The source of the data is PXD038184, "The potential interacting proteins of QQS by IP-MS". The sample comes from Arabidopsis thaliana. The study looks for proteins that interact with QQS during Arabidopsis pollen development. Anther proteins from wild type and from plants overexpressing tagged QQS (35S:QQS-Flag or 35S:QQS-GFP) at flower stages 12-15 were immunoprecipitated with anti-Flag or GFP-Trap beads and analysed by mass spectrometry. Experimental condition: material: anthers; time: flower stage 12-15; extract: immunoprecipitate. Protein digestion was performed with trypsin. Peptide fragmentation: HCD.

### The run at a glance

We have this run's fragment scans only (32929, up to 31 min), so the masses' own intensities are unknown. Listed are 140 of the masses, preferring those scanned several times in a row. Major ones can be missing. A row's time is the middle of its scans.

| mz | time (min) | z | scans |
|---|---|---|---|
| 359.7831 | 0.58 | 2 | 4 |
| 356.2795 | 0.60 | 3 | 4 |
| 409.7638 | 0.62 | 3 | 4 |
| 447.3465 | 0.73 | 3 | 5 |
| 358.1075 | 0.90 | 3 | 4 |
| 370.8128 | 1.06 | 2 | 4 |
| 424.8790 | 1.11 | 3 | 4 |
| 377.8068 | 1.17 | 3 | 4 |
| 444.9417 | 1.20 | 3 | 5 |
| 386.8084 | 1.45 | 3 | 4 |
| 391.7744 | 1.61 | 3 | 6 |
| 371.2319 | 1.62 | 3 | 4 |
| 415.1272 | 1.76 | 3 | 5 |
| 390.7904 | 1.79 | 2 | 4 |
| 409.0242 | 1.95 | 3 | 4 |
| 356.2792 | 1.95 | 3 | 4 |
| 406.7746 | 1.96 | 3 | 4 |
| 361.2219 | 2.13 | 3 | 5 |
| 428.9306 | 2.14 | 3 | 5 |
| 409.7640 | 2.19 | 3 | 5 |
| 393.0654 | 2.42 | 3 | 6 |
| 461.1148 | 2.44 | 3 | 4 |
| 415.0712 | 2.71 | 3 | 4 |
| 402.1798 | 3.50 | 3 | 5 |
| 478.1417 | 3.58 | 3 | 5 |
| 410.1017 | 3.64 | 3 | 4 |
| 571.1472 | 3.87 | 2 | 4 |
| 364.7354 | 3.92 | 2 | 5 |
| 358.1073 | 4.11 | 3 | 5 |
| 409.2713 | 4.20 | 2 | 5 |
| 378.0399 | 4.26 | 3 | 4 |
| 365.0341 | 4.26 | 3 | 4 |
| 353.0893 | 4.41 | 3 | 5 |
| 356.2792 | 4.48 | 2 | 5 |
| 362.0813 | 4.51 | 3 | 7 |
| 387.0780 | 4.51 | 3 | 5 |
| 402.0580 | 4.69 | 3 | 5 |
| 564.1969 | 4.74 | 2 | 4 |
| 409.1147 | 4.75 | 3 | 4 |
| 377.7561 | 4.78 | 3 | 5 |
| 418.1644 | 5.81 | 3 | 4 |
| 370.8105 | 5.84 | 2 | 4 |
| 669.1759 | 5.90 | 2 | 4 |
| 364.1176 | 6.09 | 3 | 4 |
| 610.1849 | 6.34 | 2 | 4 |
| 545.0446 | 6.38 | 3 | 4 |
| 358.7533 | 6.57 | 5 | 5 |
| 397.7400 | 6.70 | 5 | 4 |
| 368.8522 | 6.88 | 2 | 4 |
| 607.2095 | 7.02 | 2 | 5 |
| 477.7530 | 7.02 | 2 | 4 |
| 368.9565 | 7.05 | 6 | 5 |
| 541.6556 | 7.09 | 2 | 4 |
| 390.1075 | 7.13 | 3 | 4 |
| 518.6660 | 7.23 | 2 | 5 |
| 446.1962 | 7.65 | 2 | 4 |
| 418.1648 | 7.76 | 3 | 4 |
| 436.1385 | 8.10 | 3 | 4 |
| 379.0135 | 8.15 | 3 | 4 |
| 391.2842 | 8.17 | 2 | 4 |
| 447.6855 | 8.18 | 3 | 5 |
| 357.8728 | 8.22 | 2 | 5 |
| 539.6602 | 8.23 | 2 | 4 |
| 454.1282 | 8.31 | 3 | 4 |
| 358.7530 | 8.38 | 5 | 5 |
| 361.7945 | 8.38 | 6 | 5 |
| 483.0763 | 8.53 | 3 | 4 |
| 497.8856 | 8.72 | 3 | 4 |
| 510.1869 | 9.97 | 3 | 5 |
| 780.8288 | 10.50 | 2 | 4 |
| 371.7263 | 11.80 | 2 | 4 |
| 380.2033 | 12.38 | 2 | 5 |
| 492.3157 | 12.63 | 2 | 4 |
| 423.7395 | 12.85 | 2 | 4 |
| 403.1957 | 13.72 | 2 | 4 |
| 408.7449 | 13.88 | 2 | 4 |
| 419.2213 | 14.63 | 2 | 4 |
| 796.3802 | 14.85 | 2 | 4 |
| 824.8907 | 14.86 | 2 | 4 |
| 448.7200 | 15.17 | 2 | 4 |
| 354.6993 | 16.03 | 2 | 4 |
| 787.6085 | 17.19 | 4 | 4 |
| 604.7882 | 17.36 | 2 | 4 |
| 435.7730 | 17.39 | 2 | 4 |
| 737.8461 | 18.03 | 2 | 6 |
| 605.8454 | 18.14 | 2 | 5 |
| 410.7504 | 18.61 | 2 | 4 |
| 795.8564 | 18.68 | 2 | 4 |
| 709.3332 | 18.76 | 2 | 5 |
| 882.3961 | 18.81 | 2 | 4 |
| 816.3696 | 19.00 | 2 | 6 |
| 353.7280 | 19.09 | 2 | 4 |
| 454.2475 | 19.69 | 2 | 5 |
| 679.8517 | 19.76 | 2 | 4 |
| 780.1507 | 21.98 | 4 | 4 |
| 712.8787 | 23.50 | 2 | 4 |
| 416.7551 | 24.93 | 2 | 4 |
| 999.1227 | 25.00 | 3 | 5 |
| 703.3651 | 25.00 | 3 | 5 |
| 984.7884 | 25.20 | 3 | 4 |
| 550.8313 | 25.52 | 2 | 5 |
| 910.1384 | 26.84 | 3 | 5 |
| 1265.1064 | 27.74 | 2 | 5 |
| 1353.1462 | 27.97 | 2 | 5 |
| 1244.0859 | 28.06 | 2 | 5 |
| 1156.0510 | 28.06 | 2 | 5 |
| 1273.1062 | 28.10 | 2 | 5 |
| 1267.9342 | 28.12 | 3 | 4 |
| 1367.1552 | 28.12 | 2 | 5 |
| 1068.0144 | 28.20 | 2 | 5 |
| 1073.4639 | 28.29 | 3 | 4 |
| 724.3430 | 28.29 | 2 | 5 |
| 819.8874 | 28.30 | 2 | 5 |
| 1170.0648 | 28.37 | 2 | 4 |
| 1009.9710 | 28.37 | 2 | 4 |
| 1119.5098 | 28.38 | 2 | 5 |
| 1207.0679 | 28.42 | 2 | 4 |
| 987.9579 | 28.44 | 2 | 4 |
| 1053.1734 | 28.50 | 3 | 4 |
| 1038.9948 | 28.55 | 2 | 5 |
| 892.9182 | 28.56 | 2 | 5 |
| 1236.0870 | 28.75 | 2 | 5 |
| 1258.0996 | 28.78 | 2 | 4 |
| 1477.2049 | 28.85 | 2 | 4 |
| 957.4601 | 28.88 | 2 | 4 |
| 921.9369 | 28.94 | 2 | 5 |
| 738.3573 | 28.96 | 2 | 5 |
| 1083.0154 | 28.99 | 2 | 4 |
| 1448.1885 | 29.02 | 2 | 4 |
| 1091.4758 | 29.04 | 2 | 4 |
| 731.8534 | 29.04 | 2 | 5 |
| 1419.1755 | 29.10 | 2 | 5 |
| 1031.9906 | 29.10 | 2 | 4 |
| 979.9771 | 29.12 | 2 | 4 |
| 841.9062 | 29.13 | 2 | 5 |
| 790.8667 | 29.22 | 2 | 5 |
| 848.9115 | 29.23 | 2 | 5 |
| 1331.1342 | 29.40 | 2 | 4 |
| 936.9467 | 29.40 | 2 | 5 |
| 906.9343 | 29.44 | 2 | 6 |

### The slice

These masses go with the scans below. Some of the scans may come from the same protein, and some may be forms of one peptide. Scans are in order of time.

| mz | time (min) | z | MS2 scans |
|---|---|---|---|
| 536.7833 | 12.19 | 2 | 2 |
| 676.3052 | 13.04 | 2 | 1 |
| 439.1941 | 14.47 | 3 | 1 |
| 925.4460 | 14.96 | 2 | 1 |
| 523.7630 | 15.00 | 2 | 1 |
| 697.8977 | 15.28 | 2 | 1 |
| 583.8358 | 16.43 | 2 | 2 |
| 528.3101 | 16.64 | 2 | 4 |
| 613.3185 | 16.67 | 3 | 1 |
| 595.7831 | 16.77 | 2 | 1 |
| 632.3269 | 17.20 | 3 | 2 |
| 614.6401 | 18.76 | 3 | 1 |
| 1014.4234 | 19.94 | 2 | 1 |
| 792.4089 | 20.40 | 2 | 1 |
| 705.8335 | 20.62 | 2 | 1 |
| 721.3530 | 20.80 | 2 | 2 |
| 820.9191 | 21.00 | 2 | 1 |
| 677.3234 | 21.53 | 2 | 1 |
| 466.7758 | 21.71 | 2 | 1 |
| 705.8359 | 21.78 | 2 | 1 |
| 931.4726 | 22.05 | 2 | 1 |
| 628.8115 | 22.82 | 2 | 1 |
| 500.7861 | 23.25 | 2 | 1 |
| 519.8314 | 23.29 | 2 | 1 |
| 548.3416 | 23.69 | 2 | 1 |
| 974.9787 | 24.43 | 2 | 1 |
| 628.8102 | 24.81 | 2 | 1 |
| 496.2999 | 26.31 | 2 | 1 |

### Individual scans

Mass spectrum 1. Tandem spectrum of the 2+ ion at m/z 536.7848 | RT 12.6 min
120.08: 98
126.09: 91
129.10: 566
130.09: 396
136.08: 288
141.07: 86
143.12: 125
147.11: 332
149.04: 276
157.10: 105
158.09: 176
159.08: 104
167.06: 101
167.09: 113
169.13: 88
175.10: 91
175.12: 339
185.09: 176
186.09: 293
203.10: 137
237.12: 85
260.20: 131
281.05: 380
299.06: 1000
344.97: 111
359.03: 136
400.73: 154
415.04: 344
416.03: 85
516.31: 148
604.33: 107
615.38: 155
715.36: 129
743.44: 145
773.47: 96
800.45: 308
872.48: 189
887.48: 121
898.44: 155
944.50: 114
Explained peaks: 147.11: y1 | 260.20: y2 | 604.33: y5 | 800.45: y7 | 400.73: y7++ | 887.48: y8 | 944.50: y9 | 186.09: b2 | 129.10: y1-H2O | 130.09: y1-NH3 | 158.09: a2
Sequence: (cam)-AGSPVDQTIK (85%); else anything else (15%)
From: 6-phosphogluconate dehydrogenase, decarboxylating 2 (PGD2, Q9FWA3)

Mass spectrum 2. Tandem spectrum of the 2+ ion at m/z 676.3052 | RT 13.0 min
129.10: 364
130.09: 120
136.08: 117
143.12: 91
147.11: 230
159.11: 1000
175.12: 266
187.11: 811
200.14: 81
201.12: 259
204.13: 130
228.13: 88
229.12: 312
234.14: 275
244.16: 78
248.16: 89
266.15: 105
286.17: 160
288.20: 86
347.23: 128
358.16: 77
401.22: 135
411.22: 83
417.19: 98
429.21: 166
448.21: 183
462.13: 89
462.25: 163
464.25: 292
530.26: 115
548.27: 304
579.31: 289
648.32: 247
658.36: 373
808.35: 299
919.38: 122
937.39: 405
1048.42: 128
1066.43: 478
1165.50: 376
Explained peaks: 147.11: y1 | 234.14: y2 | 347.23: y3 | 462.25: y4 | 648.32: y6 | 808.35: y7 | 937.39: y8 | 1066.43: y9 | 1165.50: y10 | 187.11: b2 | 286.17: b3 | 129.10: y1-H2O | 130.09: y1-NH3 | 919.38: y8-H2O | 1048.42: y9-H2O | 159.11: a2 | 201.12: internal IS | 229.12: internal VE | 358.16: internal VEE | 462.13: internal C(cam)GED
Sequence: SVVEEC(cam)GEDISK (99%)
From: Citrate synthase 4, mitochondrial (CSY4, P20115)

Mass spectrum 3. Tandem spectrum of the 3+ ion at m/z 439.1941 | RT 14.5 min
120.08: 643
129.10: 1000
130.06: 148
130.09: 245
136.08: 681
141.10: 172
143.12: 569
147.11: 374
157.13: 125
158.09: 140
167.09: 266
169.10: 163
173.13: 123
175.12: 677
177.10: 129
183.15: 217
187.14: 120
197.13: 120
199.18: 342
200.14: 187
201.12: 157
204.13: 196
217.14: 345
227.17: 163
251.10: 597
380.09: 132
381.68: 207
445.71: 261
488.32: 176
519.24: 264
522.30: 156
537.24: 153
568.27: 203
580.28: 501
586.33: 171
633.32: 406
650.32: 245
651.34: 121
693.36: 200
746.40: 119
Explained peaks: 175.12: y1 | 568.27: y4 | 381.68: y5++ | 445.71: y7++ | 519.24: y8++ | 158.09: y1-NH3 | 251.10: a2 | 120.08: F immonium | 136.08: Y immonium
Sequence: DYFGAH(cam)TYER (90%)
From: 6-phosphogluconate dehydrogenase, decarboxylating 2 (PGD2, Q9FWA3)

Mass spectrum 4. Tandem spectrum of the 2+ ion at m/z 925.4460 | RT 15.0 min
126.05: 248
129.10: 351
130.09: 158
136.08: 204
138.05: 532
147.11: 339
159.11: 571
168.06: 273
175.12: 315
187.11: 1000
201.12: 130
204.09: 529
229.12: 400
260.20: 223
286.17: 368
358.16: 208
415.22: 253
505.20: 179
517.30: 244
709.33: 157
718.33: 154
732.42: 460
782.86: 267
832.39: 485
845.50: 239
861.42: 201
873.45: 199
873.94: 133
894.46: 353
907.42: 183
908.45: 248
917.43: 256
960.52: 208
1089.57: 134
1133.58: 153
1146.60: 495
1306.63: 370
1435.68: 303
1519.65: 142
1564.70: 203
Compared with scan 2, this peptide measures about 498.28 Da heavier. Recurring here: scan 2's b2, b3 and y1. Shifted by that mass: that scan's y2 to 732.42 (y6 here), y3 to 845.50 (y7 here), y4 to 960.52 (y8 here), y6 to 1146.60 (y10 here), y7 to 1306.63 (y11 here).
Explained peaks: 147.11: y1 | 260.20: y2 | 517.30: y4 | 732.42: y6 | 845.50: y7 | 960.52: y8 | 1089.57: y9 | 1146.60: y10 | 1306.63: y11 | 1435.68: y12 | 718.33: y12++ | 1564.70: y13 | 782.86: y13++ | 832.39: y14++ | 187.11: b2 | 286.17: b3 | 415.22: b4 | 129.10: y1-H2O | 130.09: y1-NH3 | 709.33: y12-H2O++ | 159.11: a2 | 201.12: internal IS | 229.12: internal VE | 358.16: internal VEE
Sequence: SVVEEC(cam)GEDISKEQLK (99%)
From: Citrate synthase 4, mitochondrial (CSY4, P20115)

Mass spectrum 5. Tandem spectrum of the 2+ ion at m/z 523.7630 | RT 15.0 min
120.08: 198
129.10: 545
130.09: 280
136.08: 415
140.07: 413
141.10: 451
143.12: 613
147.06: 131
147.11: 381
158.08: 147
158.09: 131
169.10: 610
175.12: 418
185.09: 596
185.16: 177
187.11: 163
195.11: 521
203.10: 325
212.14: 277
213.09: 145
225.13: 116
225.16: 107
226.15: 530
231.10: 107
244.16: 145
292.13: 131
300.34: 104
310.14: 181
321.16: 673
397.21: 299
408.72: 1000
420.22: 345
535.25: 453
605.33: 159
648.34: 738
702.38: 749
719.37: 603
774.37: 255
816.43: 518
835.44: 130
Explained peaks: 147.11: y1 | 321.16: y2 | 420.22: y3 | 535.25: y4 | 648.34: y5 | 719.37: y6 | 816.43: y7 | 408.72: y7++ | 231.10: b2 | 129.10: y1-H2O | 130.09: y1-NH3 | 213.09: b2-H2O | 310.14: b3-H2O | 203.10: a2 | 141.10: internal PA-CO | 169.10: internal PA | 397.21: internal PAID
Sequence: ETPAIDVC(pam)K (90%)
From: UDP-glucose 6-dehydrogenase 2 (UGD2, Q9LIA8) (or a close relative)

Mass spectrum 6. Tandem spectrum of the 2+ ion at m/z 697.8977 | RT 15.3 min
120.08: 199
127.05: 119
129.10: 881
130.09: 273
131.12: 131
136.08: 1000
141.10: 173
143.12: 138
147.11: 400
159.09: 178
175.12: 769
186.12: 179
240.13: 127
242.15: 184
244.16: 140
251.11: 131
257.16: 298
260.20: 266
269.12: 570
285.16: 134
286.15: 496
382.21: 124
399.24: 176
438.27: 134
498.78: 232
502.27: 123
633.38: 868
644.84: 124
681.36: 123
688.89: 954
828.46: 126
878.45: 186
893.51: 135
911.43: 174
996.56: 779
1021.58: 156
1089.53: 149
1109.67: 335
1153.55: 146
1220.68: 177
Explained peaks: 175.12: y1 | 502.27: y4 | 828.46: y7 | 996.56: y9 | 498.78: y9++ | 633.38: y11++ | 286.15: b2 | 399.24: b3 | 681.36: b6 | 893.51: b8 | 1021.58: b9 | 1220.68: b11 | 269.12: b2-NH3 | 382.21: b3-NH3 | 688.89: parent-H2O++
Sequence: ERLPANLVQAQR (99%)
From: 6-phosphogluconate dehydrogenase, decarboxylating 2 (PGD2, Q9FWA3)

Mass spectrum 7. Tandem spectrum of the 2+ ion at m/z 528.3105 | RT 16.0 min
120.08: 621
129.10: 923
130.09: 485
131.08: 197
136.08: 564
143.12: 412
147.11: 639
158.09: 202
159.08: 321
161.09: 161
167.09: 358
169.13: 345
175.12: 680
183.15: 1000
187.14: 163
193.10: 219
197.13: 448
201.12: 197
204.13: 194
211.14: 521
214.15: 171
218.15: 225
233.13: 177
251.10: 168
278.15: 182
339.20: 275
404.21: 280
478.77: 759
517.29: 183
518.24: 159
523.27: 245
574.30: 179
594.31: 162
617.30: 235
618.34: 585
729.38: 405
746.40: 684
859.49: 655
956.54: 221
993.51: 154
Explained peaks: 147.11: y1 | 218.15: y2 | 404.21: y3 | 517.29: y4 | 618.34: y5 | 746.40: y6 | 859.49: y7 | 956.54: y8 | 478.77: y8++ | 197.13: b2 | 129.10: y1-H2O | 130.09: y1-NH3 | 201.12: y2-NH3 | 729.38: y6-NH3 | 169.13: a2 | 183.15: internal PL-CO | 211.14: internal PL | 339.20: internal PLQ
Sequence: VPLQTIE(cam)AK (90%)
From: Small ribosomal subunit protein uS3c (rps3, P56798)

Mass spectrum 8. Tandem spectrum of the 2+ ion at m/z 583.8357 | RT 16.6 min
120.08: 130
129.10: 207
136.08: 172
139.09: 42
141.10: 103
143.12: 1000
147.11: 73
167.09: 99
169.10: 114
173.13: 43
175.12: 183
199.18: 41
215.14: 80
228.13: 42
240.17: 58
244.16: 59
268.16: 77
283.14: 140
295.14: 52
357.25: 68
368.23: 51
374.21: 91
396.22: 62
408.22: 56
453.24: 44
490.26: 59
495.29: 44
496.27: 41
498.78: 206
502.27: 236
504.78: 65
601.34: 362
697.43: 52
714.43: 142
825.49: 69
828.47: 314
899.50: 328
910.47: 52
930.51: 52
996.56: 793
Against scan 6, this peptide measures about 228.12 Da lighter. The peaks in common include scan 6's y1, y4, y7, y9 and y9++. Shifted by that mass: that scan's b6 to 453.24 (b4 here).
Explained peaks: 175.12: y1 | 374.21: y3 | 502.27: y4 | 601.34: y5 | 714.43: y6 | 828.47: y7 | 899.50: y8 | 996.56: y9 | 498.78: y9++ | 268.16: b2 | 453.24: b4 | 490.26: y9-NH3++ | 143.12: a1 | 240.17: a2 | 141.10: internal PA-CO | 169.10: internal PA | 228.13: internal NL | 283.14: internal PAN | 396.22: internal PANL | 495.29: internal PANLV
Sequence: (cam)-LPANLVQAQR (90%)
From: 6-phosphogluconate dehydrogenase, decarboxylating 2 (PGD2, Q9FWA3) (or a close relative)

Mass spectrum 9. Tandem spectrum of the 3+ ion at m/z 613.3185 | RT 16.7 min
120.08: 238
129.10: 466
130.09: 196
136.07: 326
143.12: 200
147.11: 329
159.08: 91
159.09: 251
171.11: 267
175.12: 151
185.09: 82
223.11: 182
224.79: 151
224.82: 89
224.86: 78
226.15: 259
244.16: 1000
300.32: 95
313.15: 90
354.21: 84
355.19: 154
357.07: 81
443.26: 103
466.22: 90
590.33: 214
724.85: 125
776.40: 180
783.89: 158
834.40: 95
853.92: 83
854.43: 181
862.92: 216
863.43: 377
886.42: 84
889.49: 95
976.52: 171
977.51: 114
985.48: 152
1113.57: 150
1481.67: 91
Explained peaks: 147.11: y1 | 244.16: y2 | 443.26: y4 | 590.33: y5 | 776.40: y6 | 889.49: y7 | 976.52: y8 | 1113.57: y9 | 783.89: y13++ | 834.40: y14++ | 862.92: y15++ | 171.11: b2 | 129.10: y1-H2O | 130.09: y1-NH3 | 226.15: y2-H2O | 354.21: y3-H2O | 853.92: y15-H2O++ | 355.19: b4-H2O | 466.22: b9-H2O++ | 724.85: b13-H2O++ | 143.12: a2 | 159.08: internal GT | 120.08: F immonium | 159.09: W immonium | 863.43: y15++ isotope
Sequence: LGTTQSHHSLWFAQPK (99%)
From: Small ribosomal subunit protein uS3c (rps3, P56798)

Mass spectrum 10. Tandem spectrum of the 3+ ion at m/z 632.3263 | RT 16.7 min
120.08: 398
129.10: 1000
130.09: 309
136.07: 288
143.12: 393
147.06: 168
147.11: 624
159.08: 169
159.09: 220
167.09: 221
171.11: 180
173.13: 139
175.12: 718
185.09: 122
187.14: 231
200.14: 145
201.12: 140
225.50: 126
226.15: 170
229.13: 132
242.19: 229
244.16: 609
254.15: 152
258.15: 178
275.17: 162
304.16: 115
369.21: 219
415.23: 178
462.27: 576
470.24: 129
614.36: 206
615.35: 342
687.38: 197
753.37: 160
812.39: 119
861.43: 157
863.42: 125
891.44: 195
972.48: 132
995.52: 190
Explained peaks: 147.11: y1 | 244.16: y2 | 812.39: y13++ | 891.44: y15++ | 171.11: b2 | 129.10: y1-H2O | 130.09: y1-NH3 | 226.15: y2-H2O | 254.15: b3-H2O | 753.37: b13-H2O++ | 143.12: a2 | 120.08: F immonium | 159.09: W immonium
Sequence: LGTTQSHH(cam)SLWFAQPK (20%); else LGTTQSH(cam)HSLWFAQPK (15%); else anything else (65%)
The fragments leave the site open.
From: Small ribosomal subunit protein uS3c (rps3, P56798), if the peptide is right

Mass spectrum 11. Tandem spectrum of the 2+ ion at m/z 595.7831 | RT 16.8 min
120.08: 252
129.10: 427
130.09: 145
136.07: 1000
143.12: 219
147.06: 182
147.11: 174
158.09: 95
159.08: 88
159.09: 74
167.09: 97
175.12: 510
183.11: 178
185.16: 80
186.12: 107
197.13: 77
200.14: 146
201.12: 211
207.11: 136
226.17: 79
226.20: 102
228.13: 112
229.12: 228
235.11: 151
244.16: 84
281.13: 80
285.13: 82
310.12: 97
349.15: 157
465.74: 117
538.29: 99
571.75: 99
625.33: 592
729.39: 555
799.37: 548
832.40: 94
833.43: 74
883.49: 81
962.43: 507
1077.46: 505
Explained peaks: 175.12: y1 | 538.29: y4 | 625.33: y5 | 799.37: y6 | 962.43: y7 | 1077.46: y8 | 229.12: b2 | 158.09: y1-NH3 | 201.12: a2 | 136.07: Y immonium
Sequence: IDYC(pam)SYTVR (90%)
From: Small ribosomal subunit protein uS3c (rps3, P56798)

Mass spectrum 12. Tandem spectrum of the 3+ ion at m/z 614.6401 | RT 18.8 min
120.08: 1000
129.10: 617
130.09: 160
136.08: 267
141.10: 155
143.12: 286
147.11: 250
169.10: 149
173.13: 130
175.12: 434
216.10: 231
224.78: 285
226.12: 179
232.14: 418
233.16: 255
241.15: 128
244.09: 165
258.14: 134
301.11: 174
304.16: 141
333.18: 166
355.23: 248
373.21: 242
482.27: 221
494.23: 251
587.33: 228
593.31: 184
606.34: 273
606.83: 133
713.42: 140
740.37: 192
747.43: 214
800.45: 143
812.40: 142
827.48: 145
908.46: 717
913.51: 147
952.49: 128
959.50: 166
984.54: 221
Explained peaks: 175.12: y1 | 232.14: y2 | 494.23: y4 | 593.31: y5 | 740.37: y6 | 908.46: y8 | 143.12: a1 | 120.08: F immonium
Sequence: (cam)-IFDNMQKPAFVFDGR (35%); else anything else (65%)
From: UDP-glucose 6-dehydrogenase 2 (UGD2, Q9LIA8) (or a close relative), if the peptide is right

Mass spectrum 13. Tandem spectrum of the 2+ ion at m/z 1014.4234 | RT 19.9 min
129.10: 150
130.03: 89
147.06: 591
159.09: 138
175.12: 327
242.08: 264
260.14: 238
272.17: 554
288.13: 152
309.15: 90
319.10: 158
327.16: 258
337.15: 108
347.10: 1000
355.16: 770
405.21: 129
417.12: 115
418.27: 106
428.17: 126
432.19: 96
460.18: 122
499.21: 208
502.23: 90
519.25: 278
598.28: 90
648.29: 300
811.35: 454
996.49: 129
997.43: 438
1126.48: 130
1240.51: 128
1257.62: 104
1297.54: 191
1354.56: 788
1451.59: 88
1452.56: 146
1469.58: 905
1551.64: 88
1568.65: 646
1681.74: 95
Explained peaks: 175.12: y1 | 405.21: y3 | 519.25: y4 | 648.29: y5 | 811.35: y6 | 997.43: y7 | 1126.48: y8 | 1240.51: y9 | 1297.54: y10 | 1354.56: y11 | 1469.58: y12 | 1568.65: y13 | 1681.74: y14 | 347.10: b3 | 460.18: b4 | 502.23: y4-NH3 | 1451.59: y12-H2O | 1452.56: y12-NH3 | 319.10: a3 | 432.19: a4 | 260.14: internal C(pam)I-CO | 288.13: internal C(pam)I | 159.09: W immonium
Sequence: GDC(pam)IVDGGNEWYENTER (70%); else anything else (30%)
From: 6-phosphogluconate dehydrogenase, decarboxylating 2 (PGD2, Q9FWA3), if the peptide is right

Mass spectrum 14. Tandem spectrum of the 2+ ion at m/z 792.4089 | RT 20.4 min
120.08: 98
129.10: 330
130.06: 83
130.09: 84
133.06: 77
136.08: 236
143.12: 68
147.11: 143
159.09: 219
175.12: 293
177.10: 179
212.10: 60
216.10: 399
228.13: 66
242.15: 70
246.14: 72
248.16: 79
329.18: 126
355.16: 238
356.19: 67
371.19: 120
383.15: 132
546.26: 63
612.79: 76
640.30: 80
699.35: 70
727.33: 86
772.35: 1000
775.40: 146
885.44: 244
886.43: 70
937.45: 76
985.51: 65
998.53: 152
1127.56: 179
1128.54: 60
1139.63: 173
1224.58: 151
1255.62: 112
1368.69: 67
Explained peaks: 175.12: y1 | 546.26: y4 | 772.35: y6 | 885.44: y7 | 998.53: y8 | 1127.56: y9 | 1255.62: y10 | 216.10: b2 | 329.18: b3 | 242.15: internal QL | 355.16: internal PEQ | 371.19: internal LQE
Sequence: SQLQELIPEQQDR (90%)
From: Citrate synthase 4, mitochondrial (CSY4, P20115)

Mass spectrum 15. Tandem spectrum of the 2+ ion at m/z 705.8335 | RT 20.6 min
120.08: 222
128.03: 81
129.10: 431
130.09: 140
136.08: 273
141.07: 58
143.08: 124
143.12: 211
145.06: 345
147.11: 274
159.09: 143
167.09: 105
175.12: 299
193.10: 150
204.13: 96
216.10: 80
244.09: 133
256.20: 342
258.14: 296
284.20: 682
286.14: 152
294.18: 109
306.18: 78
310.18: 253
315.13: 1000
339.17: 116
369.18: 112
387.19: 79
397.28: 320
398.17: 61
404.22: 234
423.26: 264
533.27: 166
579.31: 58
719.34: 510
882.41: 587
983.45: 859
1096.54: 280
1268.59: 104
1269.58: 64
Explained peaks: 175.12: y1 | 404.22: y4 | 533.27: y5 | 719.34: y6 | 882.41: y7 | 983.45: y8 | 1096.54: y9 | 1268.59: y10 | 143.08: b2 | 315.13: b3 | 216.10: internal AD(cam)-CO | 244.09: internal AD(cam) | 258.14: internal D(cam)L-CO | 286.14: internal D(cam)L | 136.08: Y immonium | 159.09: W immonium
Sequence: AAD(cam)LTYWESAAR (90%)
From: UDP-glucose 6-dehydrogenase 2 (UGD2, Q9LIA8) (or a close relative)

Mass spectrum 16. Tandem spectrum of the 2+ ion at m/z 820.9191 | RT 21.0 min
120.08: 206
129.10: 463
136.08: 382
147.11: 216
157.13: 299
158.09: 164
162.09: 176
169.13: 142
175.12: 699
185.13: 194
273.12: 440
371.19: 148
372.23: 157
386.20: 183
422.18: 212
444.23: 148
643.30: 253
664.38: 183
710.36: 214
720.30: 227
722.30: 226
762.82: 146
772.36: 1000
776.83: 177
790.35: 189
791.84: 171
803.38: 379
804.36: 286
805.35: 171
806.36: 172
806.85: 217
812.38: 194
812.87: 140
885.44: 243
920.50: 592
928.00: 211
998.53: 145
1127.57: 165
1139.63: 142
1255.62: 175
Relative to scan 14, this peptide measures about 57.02 Da heavier. Shared peaks include that scan's y1, y6, y7, y8, y9 and y10. Shifted by that mass: scan 14's b2 to 273.12, b3 to 386.20.
Explained peaks: 175.12: y1 | 772.36: y6 | 885.44: y7 | 998.53: y8 | 1127.57: y9 | 1255.62: y10 | 273.12: b2 | 386.20: b3 | 643.30: b5 | 158.09: y1-NH3 | 371.19: internal LQE
Sequence: (cam)-SQLQELIPEQQDR (70%); else anything else (30%)
From: Citrate synthase 4, mitochondrial (CSY4, P20115), if the peptide is right

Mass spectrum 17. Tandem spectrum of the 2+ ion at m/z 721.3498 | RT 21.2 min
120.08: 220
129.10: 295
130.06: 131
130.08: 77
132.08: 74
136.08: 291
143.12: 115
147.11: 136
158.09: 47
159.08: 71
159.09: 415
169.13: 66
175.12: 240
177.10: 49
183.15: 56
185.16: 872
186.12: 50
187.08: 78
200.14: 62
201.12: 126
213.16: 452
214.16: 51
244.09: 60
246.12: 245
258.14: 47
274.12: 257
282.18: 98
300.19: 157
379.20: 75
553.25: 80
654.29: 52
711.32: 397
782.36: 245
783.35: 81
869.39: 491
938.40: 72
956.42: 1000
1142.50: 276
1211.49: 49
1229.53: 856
Explained peaks: 175.12: y1 | 711.32: y6 | 782.36: y7 | 869.39: y8 | 956.42: y9 | 1142.50: y10 | 1229.53: y11 | 213.16: b2 | 300.19: b3 | 158.09: y1-NH3 | 282.18: b3-H2O | 185.16: a2 | 159.08: internal SA | 201.12: internal IS | 246.12: internal SW-CO | 274.12: internal SW | 120.08: F immonium | 159.09: W immonium
Sequence: VISWSSAGTC(pam)GFR (75%); else anything else (25%)
From: Small ribosomal subunit protein uS11c (rps11, P56802), if the peptide is right

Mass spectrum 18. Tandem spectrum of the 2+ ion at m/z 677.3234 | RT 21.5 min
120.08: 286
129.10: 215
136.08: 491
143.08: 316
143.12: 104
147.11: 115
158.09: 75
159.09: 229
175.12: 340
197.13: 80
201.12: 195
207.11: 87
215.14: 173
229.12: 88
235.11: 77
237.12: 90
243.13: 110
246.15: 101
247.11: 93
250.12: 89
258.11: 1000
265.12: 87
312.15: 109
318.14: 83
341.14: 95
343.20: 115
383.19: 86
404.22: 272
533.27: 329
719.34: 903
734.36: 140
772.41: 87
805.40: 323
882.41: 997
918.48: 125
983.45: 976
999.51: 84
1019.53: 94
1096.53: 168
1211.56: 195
Relative to scan 15, this peptide measures about 57.02 Da lighter. Shared peaks include that scan's b2, y1, y4, y5, y6, y7, y8 and y9. Moved by the same mass: scan 15's b3 to 258.11, y10 to 1211.56.
Explained peaks: 175.12: y1 | 246.15: y2 | 404.22: y4 | 533.27: y5 | 719.34: y6 | 882.41: y7 | 983.45: y8 | 1096.53: y9 | 1211.56: y10 | 143.08: b2 | 258.11: b3 | 158.09: y1-NH3 | 197.13: internal LT-H2O | 201.12: internal DL-CO | 215.14: internal LT | 229.12: internal DL | 237.12: internal TY-CO | 247.11: internal TY-H2O | 265.12: internal TY | 136.08: Y immonium | 159.09: W immonium
Sequence: AADLTYWESAAR (99%)
From: UDP-glucose 6-dehydrogenase 2 (UGD2, Q9LIA8) (or a close relative)

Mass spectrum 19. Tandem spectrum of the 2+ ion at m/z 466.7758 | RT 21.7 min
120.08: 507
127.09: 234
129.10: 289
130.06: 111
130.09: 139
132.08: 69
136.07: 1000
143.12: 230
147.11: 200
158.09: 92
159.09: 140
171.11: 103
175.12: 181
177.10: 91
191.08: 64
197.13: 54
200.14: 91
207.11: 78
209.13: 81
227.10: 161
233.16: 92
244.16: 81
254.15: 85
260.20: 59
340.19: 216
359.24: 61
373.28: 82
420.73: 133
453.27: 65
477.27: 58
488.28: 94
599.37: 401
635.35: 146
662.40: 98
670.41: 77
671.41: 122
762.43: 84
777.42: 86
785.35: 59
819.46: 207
Explained peaks: 147.11: y1 | 260.20: y2 | 373.28: y3 | 599.37: y5 | 762.43: y6 | 819.46: y7 | 171.11: b2 | 129.10: y1-H2O | 130.09: y1-NH3 | 143.12: a2 | 227.10: internal PE | 340.19: internal PEI | 453.27: internal PEIL | 136.07: Y immonium
Sequence: LGYPEILK (99%)
From: Mannose-6-phosphate isomerase 1 (PMI1, Q9M884) (or a close relative)

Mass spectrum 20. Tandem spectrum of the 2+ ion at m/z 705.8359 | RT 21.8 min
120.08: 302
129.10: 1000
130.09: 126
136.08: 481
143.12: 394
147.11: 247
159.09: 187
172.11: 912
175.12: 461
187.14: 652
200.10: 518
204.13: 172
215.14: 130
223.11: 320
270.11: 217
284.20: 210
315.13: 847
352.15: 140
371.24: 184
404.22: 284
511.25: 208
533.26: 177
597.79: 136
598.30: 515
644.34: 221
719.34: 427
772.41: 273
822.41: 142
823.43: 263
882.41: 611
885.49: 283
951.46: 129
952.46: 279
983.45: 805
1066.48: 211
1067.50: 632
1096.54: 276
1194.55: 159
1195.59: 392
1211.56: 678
The same precursor as scan 15. A modification may sit on another residue here, which would move the fragments between the two sites. Shared peaks include scan 15's b3, y1, y4, y5, y6, y7, y8 and y9.
Explained peaks: 175.12: y1 | 404.22: y4 | 533.26: y5 | 719.34: y6 | 882.41: y7 | 983.45: y8 | 1096.54: y9 | 1211.56: y10 | 200.10: b2 | 315.13: b3 | 511.25: b5-H2O | 172.11: a2 | 187.14: internal LT-CO | 215.14: internal LT | 136.08: Y immonium | 159.09: W immonium
Sequence: (cam)-AADLTYWESAAR (65%); else anything else (35%)
From: UDP-glucose 6-dehydrogenase 2 (UGD2, Q9LIA8) (or a close relative), if the peptide is right

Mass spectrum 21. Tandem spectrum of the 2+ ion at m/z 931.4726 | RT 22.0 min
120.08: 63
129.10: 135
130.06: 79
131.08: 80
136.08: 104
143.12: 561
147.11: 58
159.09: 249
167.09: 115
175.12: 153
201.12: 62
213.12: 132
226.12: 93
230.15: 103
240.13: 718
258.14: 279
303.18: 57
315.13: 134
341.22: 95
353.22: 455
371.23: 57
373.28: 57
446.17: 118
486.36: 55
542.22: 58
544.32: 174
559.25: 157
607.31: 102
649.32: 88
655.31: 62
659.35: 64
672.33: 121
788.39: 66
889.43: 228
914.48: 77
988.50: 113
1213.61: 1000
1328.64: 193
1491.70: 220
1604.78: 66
Explained peaks: 175.12: y1 | 303.18: y2 | 544.32: y4 | 659.35: y5 | 788.39: y6 | 889.43: y7 | 988.50: y8 | 1213.61: y10 | 607.31: y10++ | 1328.64: y11 | 1491.70: y12 | 1604.78: y13 | 258.14: b2 | 371.23: b3 | 649.32: b5 | 240.13: b2-H2O | 353.22: b3-H2O | 143.12: a1 | 230.15: a2 | 201.12: internal SI | 226.12: internal PQ | 136.08: Y immonium
Sequence: (cam)-LSIYDPQVTEDQIQR (70%); else anything else (30%)
From: UDP-glucose 6-dehydrogenase 2 (UGD2, Q9LIA8), if the peptide is right

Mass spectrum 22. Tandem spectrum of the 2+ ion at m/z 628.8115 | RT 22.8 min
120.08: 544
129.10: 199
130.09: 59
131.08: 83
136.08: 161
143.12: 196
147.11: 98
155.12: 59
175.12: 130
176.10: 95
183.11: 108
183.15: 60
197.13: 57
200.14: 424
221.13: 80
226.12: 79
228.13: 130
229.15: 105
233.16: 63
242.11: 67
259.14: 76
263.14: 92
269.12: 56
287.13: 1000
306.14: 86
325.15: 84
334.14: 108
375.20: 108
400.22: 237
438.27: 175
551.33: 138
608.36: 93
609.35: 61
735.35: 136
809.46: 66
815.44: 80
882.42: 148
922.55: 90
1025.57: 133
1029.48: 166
Explained peaks: 147.11: y1 | 735.35: y6 | 882.42: y7 | 1029.48: y8 | 228.13: b2 | 375.20: b3 | 129.10: y1-H2O | 130.09: y1-NH3 | 200.14: a2 | 120.08: F immonium
Sequence: NLFFSTD(cam)VEK (20%); else NLFFSTDVE(cam)K (20%); else anything else (60%)
The fragments leave the site open.
From: UDP-glucose 6-dehydrogenase 2 (UGD2, Q9LIA8) (or a close relative), if the peptide is right

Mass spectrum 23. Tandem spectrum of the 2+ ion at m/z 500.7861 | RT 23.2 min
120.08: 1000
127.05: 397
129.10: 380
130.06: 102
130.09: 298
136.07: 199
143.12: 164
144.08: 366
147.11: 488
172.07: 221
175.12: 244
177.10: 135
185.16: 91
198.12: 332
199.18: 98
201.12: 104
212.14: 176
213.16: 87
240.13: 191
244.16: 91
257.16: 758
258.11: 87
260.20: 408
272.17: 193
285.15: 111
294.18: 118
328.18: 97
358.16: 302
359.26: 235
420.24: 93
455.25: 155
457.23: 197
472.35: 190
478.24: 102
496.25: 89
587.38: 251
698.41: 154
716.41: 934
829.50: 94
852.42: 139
Explained peaks: 147.11: y1 | 260.20: y2 | 359.26: y3 | 472.35: y4 | 587.38: y5 | 716.41: y6 | 829.50: y7 | 172.07: b1 | 285.15: b2 | 129.10: y1-H2O | 130.09: y1-NH3 | 698.41: y6-H2O | 144.08: a1 | 257.16: a2 | 185.16: internal IV-CO | 213.16: internal IV | 328.18: internal DIV | 358.16: internal IED | 457.23: internal EDIV
Sequence: (cam)-NIEDIVLK (90%)
From: 6-phosphogluconate dehydrogenase, decarboxylating 2 (PGD2, Q9FWA3)

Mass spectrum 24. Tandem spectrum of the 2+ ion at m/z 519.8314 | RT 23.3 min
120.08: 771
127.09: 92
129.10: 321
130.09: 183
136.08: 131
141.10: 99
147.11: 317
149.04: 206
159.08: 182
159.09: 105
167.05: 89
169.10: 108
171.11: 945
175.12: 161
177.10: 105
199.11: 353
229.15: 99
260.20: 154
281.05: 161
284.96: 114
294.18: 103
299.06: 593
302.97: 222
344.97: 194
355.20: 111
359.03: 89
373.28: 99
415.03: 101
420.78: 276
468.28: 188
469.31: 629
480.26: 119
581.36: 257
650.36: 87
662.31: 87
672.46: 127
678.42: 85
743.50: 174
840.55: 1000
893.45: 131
Explained peaks: 147.11: y1 | 260.20: y2 | 373.28: y3 | 672.46: y6 | 743.50: y7 | 840.55: y8 | 420.78: y8++ | 469.31: y9++ | 199.11: b2 | 129.10: y1-H2O | 130.09: y1-NH3 | 171.11: a2 | 141.10: internal PA-CO | 159.08: internal AS | 169.10: internal PA | 355.20: internal PASV | 468.28: internal PASVL | 581.36: internal PASVLL
Sequence: TPPASVLLLK (99%)
From: Large ribosomal subunit protein uL11c (RPL11, Q9MAP3)

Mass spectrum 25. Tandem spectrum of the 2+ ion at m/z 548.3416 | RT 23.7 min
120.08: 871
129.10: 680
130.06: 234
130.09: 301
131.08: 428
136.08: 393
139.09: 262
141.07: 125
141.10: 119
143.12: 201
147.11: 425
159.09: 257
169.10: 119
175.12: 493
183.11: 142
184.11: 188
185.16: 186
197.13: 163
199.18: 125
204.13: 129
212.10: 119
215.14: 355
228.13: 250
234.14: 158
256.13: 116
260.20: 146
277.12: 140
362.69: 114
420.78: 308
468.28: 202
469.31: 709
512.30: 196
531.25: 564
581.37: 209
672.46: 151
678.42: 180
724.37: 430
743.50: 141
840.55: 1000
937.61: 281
Compared with scan 24, the neutral mass is about 57.02 Da heavier. Recurring here: scan 24's y1, y2, y6, y7, y8, y8++ and y9++. Moved by the same mass: that scan's b2 to 256.13.
Explained peaks: 147.11: y1 | 260.20: y2 | 672.46: y6 | 743.50: y7 | 840.55: y8 | 420.78: y8++ | 937.61: y9 | 469.31: y9++ | 256.13: b2 | 129.10: y1-H2O | 130.09: y1-NH3 | 131.08: a1 | 228.13: a2 | 468.28: internal PASVL | 581.37: internal PASVLL
Sequence: (cam)-TPPASVLLLK (85%); else anything else (15%)
From: Large ribosomal subunit protein uL11c (RPL11, Q9MAP3)

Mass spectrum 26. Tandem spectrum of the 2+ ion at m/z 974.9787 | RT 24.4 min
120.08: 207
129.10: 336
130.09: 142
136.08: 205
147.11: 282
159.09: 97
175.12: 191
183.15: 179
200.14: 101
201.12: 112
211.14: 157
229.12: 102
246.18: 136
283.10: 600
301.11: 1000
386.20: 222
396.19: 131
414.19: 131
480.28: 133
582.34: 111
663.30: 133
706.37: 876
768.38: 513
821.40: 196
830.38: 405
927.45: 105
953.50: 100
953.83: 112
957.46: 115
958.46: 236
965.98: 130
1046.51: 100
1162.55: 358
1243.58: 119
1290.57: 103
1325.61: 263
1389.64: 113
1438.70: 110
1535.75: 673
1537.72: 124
Explained peaks: 147.11: y1 | 246.18: y2 | 480.28: y4 | 706.37: y6 | 821.40: y7 | 958.46: y8 | 1162.55: y10 | 1325.61: y11 | 663.30: y11++ | 1438.70: y12 | 1535.75: y13 | 768.38: y13++ | 301.11: b3 | 414.19: b4 | 1243.58: b11 | 129.10: y1-H2O | 130.09: y1-NH3 | 283.10: b3-H2O | 396.19: b4-H2O | 386.20: a4 | 183.15: internal LP-CO | 211.14: internal LP | 120.08: F immonium | 136.08: Y immonium
Sequence: EGNLPLYGFHDPESFVK (99%)
From: 6-phosphogluconate dehydrogenase, decarboxylating 2 (PGD2, Q9FWA3)

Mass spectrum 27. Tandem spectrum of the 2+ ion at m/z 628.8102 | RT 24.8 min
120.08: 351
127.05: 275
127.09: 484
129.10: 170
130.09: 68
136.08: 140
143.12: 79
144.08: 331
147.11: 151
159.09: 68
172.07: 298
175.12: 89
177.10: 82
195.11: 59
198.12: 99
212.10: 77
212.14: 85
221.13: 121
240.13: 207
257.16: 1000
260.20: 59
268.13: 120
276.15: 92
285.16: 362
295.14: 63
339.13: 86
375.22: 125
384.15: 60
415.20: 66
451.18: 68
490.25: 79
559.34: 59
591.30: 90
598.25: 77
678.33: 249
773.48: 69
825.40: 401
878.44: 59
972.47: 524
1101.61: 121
Explained peaks: 147.11: y1 | 276.15: y2 | 375.22: y3 | 490.25: y4 | 591.30: y5 | 678.33: y6 | 825.40: y7 | 972.47: y8 | 172.07: b1 | 285.16: b2 | 129.10: y1-H2O | 130.09: y1-NH3 | 268.13: b2-NH3 | 415.20: b3-NH3 | 144.08: a1 | 257.16: a2 | 295.14: internal FF | 451.18: internal FSTD | 120.08: F immonium
Sequence: (cam)-NLFFSTDVEK (70%); else anything else (30%)
From: UDP-glucose 6-dehydrogenase 2 (UGD2, Q9LIA8) (or a close relative), if the peptide is right

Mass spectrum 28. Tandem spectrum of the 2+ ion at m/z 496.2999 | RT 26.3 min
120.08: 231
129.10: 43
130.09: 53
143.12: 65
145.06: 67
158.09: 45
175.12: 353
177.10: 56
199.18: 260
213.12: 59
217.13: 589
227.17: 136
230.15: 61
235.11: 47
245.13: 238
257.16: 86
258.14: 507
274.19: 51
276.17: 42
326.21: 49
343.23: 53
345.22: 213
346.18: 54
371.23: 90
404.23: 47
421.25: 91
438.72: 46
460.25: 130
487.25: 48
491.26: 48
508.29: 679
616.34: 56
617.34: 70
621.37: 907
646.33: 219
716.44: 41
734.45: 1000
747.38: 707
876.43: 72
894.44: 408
Explained peaks: 175.12: y1 | 274.19: y2 | 421.25: y3 | 508.29: y4 | 621.37: y5 | 734.45: y6 | 145.06: b2 | 258.14: b3 | 371.23: b4 | 158.09: y1-NH3 | 257.16: y2-NH3 | 404.23: y3-NH3 | 491.26: y4-NH3 | 716.44: y6-H2O | 230.15: a3 | 343.23: a4 | 199.18: internal IL-CO | 227.17: internal IL | 235.11: internal SF | 120.08: F immonium
Sequence: SGILLSFVR (99%)
From: Small ribosomal subunit protein uS11c (rps11, P56802)

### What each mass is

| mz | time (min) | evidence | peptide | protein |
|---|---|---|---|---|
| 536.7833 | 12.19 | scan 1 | (cam)-AGSPVDQTIK | PGD2 |
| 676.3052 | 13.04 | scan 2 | SVVEEC(cam)GEDISK | CSY4 |
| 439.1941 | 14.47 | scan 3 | DYFGAH(cam)TYER | PGD2 |
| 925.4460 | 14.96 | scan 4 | SVVEEC(cam)GEDISKEQLK | CSY4 |
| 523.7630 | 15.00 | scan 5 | ETPAIDVC(pam)K | UGD2 (or a close relative) |
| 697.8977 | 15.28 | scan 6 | ERLPANLVQAQR | PGD2 |
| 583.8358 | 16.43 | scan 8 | (cam)-LPANLVQAQR | PGD2 (or a close relative) |
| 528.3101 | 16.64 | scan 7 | VPLQTIE(cam)AK | rps3 |
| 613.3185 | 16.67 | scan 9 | LGTTQSHHSLWFAQPK | rps3 |
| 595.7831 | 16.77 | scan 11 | IDYC(pam)SYTVR | rps3 |
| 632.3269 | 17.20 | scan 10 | LGTTQSHH(cam)SLWFAQPK (only a guess) | rps3, if the peptide is right |
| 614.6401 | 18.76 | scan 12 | (cam)-IFDNMQKPAFVFDGR (only a guess) | UGD2 (or a close relative), if the peptide is right |
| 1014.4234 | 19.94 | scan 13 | GDC(pam)IVDGGNEWYENTER (uncertain) | PGD2, if the peptide is right |
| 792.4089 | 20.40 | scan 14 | SQLQELIPEQQDR | CSY4 |
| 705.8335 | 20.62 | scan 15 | AAD(cam)LTYWESAAR | UGD2 (or a close relative) |
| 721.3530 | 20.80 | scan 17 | VISWSSAGTC(pam)GFR (uncertain) | rps11, if the peptide is right |
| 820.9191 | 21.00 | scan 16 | (cam)-SQLQELIPEQQDR (uncertain) | CSY4, if the peptide is right |
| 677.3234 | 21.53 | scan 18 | AADLTYWESAAR | UGD2 (or a close relative) |
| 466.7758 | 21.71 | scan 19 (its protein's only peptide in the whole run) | LGYPEILK | PMI1 (or a close relative) (rests on one peptide) |
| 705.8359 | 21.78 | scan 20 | (cam)-AADLTYWESAAR (uncertain) | UGD2 (or a close relative), if the peptide is right |
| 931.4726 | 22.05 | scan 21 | (cam)-LSIYDPQVTEDQIQR (uncertain) | UGD2, if the peptide is right |
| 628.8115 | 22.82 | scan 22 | NLFFSTD(cam)VEK (only a guess) | UGD2 (or a close relative), if the peptide is right |
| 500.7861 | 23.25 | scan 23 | (cam)-NIEDIVLK | PGD2 |
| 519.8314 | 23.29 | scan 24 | TPPASVLLLK | RPL11 |
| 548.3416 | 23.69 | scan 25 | (cam)-TPPASVLLLK | RPL11 |
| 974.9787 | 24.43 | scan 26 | EGNLPLYGFHDPESFVK | PGD2 |
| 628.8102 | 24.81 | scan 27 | (cam)-NLFFSTDVEK (uncertain) | UGD2 (or a close relative), if the peptide is right |
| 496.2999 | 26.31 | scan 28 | SGILLSFVR | rps11 |

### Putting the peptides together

- Scans 1, 3, 6, 8, 23 and 26: 6 peptides of 6-phosphogluconate dehydrogenase, decarboxylating 2 (PGD2, Q9FWA3). These scans cover residues 51-67, 81-90, 156-163 and 445-466 of its 486 residues. 1 of the peptides could also come from a close relative. Scan 13 may belong here too.
- Scans 2, 4 and 14: 3 peptides of Citrate synthase 4, mitochondrial (CSY4, P20115). These scans cover residues 43-55 and 321-336 of its 474 residues. Scan 16 may belong here too.
- Scans 5, 15 and 18: 2 peptides of UDP-glucose 6-dehydrogenase 2 (UGD2, Q9LIA8). These scans cover residues 100-111 and 343-351 of its 480 residues. Each could also come from a close relative. Scans 12, 20, 21, 22 and 27 may belong here too.
- Scans 7, 9 and 11: 3 peptides of Small ribosomal subunit protein uS3c (rps3, P56798). These scans cover residues 12-27 and 184-201 of its 218 residues. Scan 10 may belong here too.